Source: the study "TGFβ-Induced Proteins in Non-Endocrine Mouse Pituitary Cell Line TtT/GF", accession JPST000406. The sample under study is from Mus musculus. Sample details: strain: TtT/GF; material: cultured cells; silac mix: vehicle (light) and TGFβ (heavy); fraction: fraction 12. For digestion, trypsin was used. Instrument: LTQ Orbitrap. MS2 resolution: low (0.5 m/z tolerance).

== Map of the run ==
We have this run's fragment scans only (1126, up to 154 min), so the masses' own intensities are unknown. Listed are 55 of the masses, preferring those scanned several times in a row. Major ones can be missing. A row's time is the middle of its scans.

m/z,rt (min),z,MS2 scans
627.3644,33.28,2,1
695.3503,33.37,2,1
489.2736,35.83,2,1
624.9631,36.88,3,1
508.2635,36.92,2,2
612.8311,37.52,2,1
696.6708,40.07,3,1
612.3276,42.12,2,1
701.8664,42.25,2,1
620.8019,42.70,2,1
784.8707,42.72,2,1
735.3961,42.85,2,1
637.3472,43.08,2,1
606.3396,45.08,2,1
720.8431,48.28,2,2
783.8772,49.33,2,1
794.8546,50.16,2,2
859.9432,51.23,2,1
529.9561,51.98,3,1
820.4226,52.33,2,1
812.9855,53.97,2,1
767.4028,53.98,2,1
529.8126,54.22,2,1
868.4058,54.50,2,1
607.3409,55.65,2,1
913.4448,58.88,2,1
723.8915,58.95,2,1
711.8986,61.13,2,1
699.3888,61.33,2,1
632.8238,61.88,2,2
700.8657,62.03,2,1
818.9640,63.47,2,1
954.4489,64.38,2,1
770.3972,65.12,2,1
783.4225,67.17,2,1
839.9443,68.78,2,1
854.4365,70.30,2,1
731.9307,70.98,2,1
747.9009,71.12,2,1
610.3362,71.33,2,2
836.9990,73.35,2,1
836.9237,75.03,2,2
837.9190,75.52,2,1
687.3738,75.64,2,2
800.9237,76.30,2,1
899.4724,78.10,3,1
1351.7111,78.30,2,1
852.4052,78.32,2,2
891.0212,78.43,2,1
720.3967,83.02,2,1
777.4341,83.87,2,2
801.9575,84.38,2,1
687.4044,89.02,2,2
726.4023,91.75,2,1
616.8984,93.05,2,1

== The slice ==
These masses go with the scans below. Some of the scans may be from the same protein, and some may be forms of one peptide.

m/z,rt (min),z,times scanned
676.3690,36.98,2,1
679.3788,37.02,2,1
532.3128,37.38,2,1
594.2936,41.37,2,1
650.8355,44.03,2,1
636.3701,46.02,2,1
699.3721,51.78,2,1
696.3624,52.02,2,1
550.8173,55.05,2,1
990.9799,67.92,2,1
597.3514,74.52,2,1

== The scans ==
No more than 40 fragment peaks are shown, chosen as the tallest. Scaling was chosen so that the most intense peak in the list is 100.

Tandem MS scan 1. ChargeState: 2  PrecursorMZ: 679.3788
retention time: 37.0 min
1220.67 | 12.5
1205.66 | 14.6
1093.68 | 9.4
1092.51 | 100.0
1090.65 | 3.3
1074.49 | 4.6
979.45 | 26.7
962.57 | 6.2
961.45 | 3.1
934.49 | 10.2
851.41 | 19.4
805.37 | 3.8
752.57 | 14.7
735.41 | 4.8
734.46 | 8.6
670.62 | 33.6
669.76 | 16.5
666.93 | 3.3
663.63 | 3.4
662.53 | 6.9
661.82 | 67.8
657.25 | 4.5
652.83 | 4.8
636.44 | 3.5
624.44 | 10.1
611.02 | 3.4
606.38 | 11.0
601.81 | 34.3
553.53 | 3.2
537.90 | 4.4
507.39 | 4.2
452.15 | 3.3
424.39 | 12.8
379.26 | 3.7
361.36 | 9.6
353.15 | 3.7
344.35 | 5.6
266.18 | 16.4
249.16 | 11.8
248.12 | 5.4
Assignment: HQLQVQAESALK[Label:13C(6)]
Estimated confidence: high, 99%
Protein: Early endosome antigen 1 (Eea1, Q8BL66)
Assignments: [(424.39, "y4"), (553.53, "y5"), (624.44, "y6"), (752.57, "y7"), (851.41, "y8"), (979.45, "y9"), (1220.67, "y11"), (611.02, "y11^2+"), (379.26, "b3"), (507.39, "b4"), (606.38, "b5"), (734.46, "b6"), (805.37, "b7"), (934.49, "b8"), (1205.66, "b11"), (961.45, "y9-18"), (962.57, "y9-17"), (601.81, "y11-18^2+"), (248.12, "b2-18"), (249.16, "b2-17"), (361.36, "b3-18"), (266.18, "b2 or y2"), (1092.51, "y10 or b10"), (670.62, "parent-18^2+")]

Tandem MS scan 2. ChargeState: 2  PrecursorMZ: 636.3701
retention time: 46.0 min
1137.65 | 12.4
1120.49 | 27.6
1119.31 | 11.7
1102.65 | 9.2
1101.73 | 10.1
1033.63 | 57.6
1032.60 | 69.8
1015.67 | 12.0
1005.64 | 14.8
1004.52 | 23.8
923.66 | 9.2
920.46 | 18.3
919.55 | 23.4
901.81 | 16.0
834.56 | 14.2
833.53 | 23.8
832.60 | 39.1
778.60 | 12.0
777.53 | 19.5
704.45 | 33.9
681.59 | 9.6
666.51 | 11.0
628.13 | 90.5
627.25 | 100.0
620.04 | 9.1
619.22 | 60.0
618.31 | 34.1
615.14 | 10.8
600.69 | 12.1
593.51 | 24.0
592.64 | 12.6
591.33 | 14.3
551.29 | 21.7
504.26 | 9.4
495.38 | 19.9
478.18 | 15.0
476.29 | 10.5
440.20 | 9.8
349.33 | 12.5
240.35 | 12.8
Assignment: R[Label:13C(6)]GEELLQSLSK[Label:13C(6)]
Estimated confidence: high, 99%
Protein: Stalled ribosome sensor GCN1 (Gcn1, E9PVA8)
Assignments: [(240.35, "y2"), (440.20, "y4"), (681.59, "y6"), (923.66, "y8"), (349.33, "b3"), (478.18, "b4"), (591.33, "b5"), (704.45, "b6"), (832.60, "b7"), (919.55, "b8"), (1032.60, "b9"), (777.53, "y7-17"), (1015.67, "b9-17"), (1101.73, "b10-18"), (627.25, "parent-18^2+"), (778.60, "y7-17 isotope"), (833.53, "b7 isotope"), (1033.63, "b9 isotope")]

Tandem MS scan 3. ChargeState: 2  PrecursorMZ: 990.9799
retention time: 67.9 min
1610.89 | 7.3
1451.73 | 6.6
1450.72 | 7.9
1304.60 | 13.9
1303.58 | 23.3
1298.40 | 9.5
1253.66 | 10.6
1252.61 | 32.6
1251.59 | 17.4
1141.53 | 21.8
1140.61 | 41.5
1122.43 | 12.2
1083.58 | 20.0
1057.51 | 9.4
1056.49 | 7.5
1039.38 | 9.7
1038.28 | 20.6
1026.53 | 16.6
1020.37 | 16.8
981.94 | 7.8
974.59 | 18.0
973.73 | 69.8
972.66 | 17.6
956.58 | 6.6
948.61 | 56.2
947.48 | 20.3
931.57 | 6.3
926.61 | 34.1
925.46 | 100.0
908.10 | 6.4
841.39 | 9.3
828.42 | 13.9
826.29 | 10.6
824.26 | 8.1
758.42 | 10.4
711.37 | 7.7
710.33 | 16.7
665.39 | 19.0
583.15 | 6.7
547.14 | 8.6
Assignment: LSVAC[Carbamidomethyl]FYGGTPYGGQIER[Label:13C(6)]
Estimated confidence: high, 99%
Protein: Nucleolar RNA helicase 2 (Ddx21, Q9JIK5)
Assignments: [(665.39, "y6"), (828.42, "y7"), (925.46, "y8"), (1026.53, "y9"), (1083.58, "y10"), (1140.61, "y11"), (1303.58, "y12"), (1450.72, "y13"), (1610.89, "y14"), (841.39, "b7"), (1056.49, "b10"), (981.94, "parent-18^2+"), (926.61, "y8 isotope"), (1141.53, "y11 isotope"), (1304.60, "y12 isotope"), (1451.73, "y13 isotope")]

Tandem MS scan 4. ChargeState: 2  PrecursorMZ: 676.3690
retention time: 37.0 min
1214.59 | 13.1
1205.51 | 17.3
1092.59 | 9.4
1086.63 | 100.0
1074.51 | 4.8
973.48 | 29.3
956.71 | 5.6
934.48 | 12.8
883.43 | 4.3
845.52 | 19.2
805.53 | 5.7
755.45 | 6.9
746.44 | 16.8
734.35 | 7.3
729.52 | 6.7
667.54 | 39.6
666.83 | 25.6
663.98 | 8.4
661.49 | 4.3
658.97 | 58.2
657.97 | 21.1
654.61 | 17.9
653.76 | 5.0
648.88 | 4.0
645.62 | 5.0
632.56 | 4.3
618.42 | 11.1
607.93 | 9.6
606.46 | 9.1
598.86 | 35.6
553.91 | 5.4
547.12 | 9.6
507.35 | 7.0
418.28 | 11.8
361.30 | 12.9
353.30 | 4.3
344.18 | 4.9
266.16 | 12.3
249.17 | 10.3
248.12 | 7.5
Against scan 1, the neutral mass is about 6.02 Da lighter. Shared peaks include that scan's b4, b5, b6, b7, b8 and b11. Moved by the same mass: that scan's y4 to 418.28, y6 to 618.42, y7 to 746.44, y8 to 845.52, y9 to 973.48.
Assignment: HQLQVQAESALK
Estimated confidence: high, 99%
Protein: Early endosome antigen 1 (Eea1, Q8BL66)
Assignments: [(418.28, "y4"), (618.42, "y6"), (746.44, "y7"), (845.52, "y8"), (973.48, "y9"), (1086.63, "y10"), (1214.59, "y11"), (607.93, "y11^2+"), (266.16, "b2"), (507.35, "b4"), (606.46, "b5"), (734.35, "b6"), (805.53, "b7"), (934.48, "b8"), (1092.59, "b10"), (1205.51, "b11"), (729.52, "y7-17"), (598.86, "y11-18^2+"), (248.12, "b2-18"), (249.17, "b2-17"), (361.30, "b3-18"), (1074.51, "b10-18"), (667.54, "parent-18^2+")]

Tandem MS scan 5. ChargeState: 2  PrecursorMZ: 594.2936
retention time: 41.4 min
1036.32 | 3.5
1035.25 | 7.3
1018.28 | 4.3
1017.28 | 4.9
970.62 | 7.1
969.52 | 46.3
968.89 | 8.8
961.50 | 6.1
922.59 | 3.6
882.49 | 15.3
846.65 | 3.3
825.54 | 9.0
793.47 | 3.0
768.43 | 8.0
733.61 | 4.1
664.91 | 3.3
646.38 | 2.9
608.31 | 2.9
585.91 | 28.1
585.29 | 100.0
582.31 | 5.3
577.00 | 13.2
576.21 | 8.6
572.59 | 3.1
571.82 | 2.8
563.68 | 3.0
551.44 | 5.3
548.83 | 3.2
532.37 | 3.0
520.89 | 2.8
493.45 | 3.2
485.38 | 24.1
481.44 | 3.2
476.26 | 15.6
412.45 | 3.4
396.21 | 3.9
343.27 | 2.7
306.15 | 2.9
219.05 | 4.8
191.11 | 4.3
Assignment: FASGGC[Carbamidomethyl]DNLIK[Label:13C(6)]
Estimated confidence: high, 99%
Protein: Protein SEC13 homolog (Sec13, Q9D1M0)
Assignments: [(493.45, "y4"), (608.31, "y5"), (768.43, "y6"), (825.54, "y7"), (882.49, "y8"), (969.52, "y9"), (485.38, "y9^2+"), (520.89, "y10^2+"), (219.05, "b2"), (306.15, "b3"), (922.59, "b9"), (191.11, "a2"), (476.26, "y4-17 or y9-18^2+"), (585.29, "parent-18^2+"), (970.62, "y9 isotope")]

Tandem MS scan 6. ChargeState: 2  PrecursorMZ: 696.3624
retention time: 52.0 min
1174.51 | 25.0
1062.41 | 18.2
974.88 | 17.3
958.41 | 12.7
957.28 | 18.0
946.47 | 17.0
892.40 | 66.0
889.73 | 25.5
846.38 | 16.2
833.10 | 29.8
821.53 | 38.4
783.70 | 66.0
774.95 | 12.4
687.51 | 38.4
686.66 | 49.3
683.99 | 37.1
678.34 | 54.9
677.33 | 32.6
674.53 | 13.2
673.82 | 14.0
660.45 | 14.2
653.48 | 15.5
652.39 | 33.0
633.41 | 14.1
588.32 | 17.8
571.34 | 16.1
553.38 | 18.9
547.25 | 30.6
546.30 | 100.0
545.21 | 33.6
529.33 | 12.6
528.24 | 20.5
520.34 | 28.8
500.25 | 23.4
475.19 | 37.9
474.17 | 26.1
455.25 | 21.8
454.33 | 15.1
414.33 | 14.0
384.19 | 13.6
Assignment: SEIGIAMGSGTAVAK
Estimated confidence: high, 99%
Protein: Sarcoplasmic/endoplasmic reticulum calcium ATPase 2 (Atp2a2, O55143)
Assignments: [(546.30, "y6"), (633.41, "y7"), (821.53, "y9"), (892.40, "y10"), (1062.41, "y12"), (588.32, "y13^2+"), (500.25, "b5"), (571.34, "b6"), (846.38, "b9"), (1174.51, "b13"), (528.24, "y6-18"), (553.38, "b6-18"), (547.25, "y6 isotope")]

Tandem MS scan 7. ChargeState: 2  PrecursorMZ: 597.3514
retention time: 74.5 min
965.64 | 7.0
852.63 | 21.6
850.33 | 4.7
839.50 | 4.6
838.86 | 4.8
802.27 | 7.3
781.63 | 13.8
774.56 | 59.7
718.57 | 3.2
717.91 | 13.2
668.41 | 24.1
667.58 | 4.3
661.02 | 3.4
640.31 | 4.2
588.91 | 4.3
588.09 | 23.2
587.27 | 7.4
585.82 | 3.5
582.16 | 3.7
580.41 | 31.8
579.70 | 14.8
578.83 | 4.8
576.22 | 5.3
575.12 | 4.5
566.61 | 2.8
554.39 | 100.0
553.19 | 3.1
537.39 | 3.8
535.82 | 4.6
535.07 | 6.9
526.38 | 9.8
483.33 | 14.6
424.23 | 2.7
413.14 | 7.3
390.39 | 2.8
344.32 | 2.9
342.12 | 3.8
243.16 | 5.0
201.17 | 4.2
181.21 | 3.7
Assignment: DIIALNPLYR[Label:13C(6)]
Estimated confidence: high, 99%
Protein: Lon protease homolog, mitochondrial (Lonp1, Q8CGK3)
Assignments: [(181.21, "y1"), (344.32, "y2"), (554.39, "y4"), (668.41, "y5"), (781.63, "y6"), (852.63, "y7"), (965.64, "y8"), (483.33, "y8^2+"), (342.12, "b3"), (413.14, "b4"), (526.38, "b5"), (640.31, "b6"), (537.39, "y4-17"), (201.17, "a2")]

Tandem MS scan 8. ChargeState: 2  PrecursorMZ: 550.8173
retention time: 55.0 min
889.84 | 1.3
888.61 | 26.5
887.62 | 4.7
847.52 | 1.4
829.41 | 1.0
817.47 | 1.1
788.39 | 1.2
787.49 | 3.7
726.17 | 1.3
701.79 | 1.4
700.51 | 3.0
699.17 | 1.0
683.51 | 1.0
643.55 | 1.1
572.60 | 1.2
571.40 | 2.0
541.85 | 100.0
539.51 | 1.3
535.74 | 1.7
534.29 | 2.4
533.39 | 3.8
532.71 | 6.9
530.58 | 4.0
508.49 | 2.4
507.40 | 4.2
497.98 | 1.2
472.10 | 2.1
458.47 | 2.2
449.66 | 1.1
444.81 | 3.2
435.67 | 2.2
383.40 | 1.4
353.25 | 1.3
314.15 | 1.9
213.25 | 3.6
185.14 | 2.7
Assignment: VLTSGIFETK[Label:13C(6)]
Estimated confidence: high, 99%
Protein: Guanine nucleotide-binding protein G(s) subunit alpha isoforms XLas (Gnas, Q6R0H7)
Assignments: [(530.58, "y4"), (787.49, "y7"), (888.61, "y8"), (444.81, "y8^2+"), (213.25, "b2"), (458.47, "b5"), (571.40, "b6"), (847.52, "b8"), (185.14, "a2"), (541.85, "parent-18^2+"), (788.39, "y7 isotope")]

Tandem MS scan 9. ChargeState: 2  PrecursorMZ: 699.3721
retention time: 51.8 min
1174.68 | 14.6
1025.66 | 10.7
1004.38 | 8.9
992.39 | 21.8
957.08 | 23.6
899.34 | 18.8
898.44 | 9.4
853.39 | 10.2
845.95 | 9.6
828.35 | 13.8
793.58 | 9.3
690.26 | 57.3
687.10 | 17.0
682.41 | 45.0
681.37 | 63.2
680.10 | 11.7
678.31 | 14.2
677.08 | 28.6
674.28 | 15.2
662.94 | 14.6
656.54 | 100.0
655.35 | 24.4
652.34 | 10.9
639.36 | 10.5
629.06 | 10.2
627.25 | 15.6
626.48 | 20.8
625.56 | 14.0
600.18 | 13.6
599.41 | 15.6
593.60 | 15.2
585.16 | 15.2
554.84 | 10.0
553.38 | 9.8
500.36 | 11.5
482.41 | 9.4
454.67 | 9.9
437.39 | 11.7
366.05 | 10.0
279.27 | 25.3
Relative to scan 6, the neutral mass is about 6.02 Da heavier. Shared peaks include that scan's b5 and b13. Shifted by that mass: scan 6's y7 to 639.36, y10 to 898.44.
Assignment: SEIGIAMGSGTAVAK[Label:13C(6)]
Estimated confidence: medium, 65%
Protein: Sarcoplasmic/endoplasmic reticulum calcium ATPase 2 (Atp2a2, O55143), if the peptide is right
Assignments: [(639.36, "y7"), (898.44, "y10"), (500.36, "b5"), (1004.38, "b11"), (1174.68, "b13"), (482.41, "b5-18"), (553.38, "b6-18"), (828.35, "b9-18"), (690.26, "parent-18^2+")]

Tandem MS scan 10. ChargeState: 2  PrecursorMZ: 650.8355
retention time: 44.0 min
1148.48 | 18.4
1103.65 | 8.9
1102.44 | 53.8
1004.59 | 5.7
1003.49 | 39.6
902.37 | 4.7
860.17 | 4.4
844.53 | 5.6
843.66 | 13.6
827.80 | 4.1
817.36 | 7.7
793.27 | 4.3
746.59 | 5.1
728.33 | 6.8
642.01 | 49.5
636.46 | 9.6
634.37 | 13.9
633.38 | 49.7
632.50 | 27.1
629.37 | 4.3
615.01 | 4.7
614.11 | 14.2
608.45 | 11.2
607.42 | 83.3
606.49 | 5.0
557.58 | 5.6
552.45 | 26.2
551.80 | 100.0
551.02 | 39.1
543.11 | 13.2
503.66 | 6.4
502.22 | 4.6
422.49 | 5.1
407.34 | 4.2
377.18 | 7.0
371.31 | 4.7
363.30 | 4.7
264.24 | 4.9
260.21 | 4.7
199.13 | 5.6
Assignment: VVVC[Carbamidomethyl]DNGTGFVK[Label:13C(6)]
Estimated confidence: high, 99%
Protein: Actin-related protein 2 (Actr2, P61161)
Assignments: [(614.11, "y6"), (728.33, "y7"), (843.66, "y8"), (422.49, "y8^2+"), (1003.49, "y9"), (502.22, "y9^2+"), (1102.44, "y10"), (551.80, "y10^2+"), (199.13, "b2"), (902.37, "b9"), (1148.48, "b11"), (817.36, "a8"), (642.01, "parent-18^2+"), (615.01, "y6 isotope"), (844.53, "y8 isotope"), (1004.59, "y9 isotope")]

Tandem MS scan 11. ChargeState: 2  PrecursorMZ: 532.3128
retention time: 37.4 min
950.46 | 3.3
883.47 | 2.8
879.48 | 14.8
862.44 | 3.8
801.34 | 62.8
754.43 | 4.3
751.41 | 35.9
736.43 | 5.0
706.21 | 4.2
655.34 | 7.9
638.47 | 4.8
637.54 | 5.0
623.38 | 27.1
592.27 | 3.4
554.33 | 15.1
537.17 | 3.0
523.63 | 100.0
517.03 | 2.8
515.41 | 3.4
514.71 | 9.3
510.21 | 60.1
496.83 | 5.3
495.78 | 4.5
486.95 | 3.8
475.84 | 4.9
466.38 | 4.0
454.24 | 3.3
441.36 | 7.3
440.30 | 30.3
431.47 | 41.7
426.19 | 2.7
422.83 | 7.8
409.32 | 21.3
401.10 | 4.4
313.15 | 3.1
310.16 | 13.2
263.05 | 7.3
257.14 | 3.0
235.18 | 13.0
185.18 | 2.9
Assignment: LAQQLTVER[Label:13C(6)]
Estimated confidence: high, 99%
Protein: Protein Noxp20 (Fam114a1, Q9D281)
Assignments: [(310.16, "y2"), (409.32, "y3"), (510.21, "y4"), (623.38, "y5"), (751.41, "y6"), (879.48, "y7"), (440.30, "y7^2+"), (950.46, "y8"), (475.84, "y8^2+"), (185.18, "b2"), (313.15, "b3"), (554.33, "b5"), (655.34, "b6"), (754.43, "b7"), (883.47, "b8"), (862.44, "y7-17"), (431.47, "y7-18^2+"), (736.43, "b7-18"), (523.63, "parent-18^2+")]

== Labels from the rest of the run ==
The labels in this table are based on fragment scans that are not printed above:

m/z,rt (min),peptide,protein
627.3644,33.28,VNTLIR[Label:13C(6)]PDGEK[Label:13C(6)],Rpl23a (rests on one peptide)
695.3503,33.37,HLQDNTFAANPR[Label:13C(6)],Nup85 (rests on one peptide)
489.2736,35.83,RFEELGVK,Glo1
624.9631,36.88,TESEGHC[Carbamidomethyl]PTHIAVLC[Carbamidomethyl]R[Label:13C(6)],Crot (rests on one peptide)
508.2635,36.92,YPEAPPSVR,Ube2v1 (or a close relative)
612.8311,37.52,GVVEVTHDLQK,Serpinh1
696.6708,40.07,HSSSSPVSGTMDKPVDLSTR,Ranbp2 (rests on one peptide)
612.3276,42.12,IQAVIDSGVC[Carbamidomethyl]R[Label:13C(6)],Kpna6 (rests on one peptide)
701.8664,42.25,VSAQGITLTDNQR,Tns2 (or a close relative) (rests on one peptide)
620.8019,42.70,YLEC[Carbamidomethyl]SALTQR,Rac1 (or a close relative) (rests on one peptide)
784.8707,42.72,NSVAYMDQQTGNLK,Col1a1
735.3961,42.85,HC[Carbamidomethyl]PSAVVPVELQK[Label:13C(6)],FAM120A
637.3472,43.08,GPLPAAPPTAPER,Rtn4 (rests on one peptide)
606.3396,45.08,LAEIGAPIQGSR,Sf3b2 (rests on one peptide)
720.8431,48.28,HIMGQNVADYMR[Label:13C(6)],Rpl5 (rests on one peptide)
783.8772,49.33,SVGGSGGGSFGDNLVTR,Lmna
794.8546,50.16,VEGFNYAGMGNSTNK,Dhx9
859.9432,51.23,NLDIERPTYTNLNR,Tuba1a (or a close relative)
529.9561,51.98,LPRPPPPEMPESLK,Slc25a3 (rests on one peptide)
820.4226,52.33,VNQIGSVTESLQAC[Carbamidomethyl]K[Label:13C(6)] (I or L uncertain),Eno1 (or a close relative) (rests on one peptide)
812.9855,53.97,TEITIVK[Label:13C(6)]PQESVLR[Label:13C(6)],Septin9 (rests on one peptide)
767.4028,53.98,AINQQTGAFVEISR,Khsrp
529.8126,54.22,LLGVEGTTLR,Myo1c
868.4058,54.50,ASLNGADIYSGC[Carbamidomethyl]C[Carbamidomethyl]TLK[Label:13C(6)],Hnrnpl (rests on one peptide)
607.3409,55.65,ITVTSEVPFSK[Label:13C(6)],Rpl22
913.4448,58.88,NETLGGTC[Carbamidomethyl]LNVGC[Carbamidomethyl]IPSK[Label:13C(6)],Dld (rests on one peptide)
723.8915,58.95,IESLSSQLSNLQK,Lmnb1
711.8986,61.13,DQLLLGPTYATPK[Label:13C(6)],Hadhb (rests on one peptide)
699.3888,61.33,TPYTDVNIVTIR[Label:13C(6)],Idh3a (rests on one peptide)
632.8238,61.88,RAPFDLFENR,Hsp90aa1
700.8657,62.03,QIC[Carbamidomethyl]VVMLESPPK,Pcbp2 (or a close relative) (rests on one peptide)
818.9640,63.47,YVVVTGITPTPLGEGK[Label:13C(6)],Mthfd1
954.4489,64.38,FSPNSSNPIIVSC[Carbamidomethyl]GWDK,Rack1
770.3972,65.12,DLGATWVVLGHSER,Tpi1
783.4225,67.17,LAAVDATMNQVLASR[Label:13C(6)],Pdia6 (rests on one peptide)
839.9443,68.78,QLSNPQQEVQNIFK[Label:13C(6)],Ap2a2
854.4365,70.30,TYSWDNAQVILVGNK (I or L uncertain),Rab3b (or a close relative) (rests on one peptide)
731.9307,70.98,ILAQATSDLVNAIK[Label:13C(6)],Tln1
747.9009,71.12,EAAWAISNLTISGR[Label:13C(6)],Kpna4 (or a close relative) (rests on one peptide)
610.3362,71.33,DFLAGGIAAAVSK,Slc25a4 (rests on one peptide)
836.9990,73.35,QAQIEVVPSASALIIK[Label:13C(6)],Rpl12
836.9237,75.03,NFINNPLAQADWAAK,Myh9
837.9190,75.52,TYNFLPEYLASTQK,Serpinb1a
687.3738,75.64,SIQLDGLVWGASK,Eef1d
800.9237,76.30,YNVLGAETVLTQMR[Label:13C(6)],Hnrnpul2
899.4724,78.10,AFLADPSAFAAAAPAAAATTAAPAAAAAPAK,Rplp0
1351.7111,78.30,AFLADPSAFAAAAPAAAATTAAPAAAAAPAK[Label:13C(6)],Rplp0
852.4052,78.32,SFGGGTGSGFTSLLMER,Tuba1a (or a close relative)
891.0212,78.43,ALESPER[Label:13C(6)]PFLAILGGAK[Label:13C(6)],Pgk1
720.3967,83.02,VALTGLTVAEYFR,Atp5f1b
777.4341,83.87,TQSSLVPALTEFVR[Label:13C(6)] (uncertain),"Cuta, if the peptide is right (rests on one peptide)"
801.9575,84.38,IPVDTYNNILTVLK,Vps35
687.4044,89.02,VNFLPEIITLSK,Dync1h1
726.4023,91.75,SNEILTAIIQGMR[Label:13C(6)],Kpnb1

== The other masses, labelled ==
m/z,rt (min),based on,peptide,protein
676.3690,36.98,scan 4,HQLQVQAESALK,Eea1
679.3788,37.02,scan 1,HQLQVQAESALK[Label:13C(6)],Eea1
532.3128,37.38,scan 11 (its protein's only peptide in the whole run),LAQQLTVER[Label:13C(6)],Fam114a1 (rests on one peptide)
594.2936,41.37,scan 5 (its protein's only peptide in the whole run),FASGGC[Carbamidomethyl]DNLIK[Label:13C(6)],Sec13 (rests on one peptide)
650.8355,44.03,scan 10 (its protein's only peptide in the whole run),VVVC[Carbamidomethyl]DNGTGFVK[Label:13C(6)],Actr2 (rests on one peptide)
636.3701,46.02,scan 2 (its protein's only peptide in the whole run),R[Label:13C(6)]GEELLQSLSK[Label:13C(6)],Gcn1 (rests on one peptide)
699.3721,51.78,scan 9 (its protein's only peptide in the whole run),SEIGIAMGSGTAVAK[Label:13C(6)] (uncertain),"Atp2a2, if the peptide is right (rests on one peptide)"
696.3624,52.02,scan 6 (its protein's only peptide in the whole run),SEIGIAMGSGTAVAK,Atp2a2 (rests on one peptide)
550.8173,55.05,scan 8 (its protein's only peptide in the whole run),VLTSGIFETK[Label:13C(6)],Gnas (rests on one peptide)
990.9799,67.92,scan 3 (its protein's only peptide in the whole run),LSVAC[Carbamidomethyl]FYGGTPYGGQIER[Label:13C(6)],Ddx21 (rests on one peptide)
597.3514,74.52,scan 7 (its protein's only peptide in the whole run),DIIALNPLYR[Label:13C(6)],Lonp1 (rests on one peptide)
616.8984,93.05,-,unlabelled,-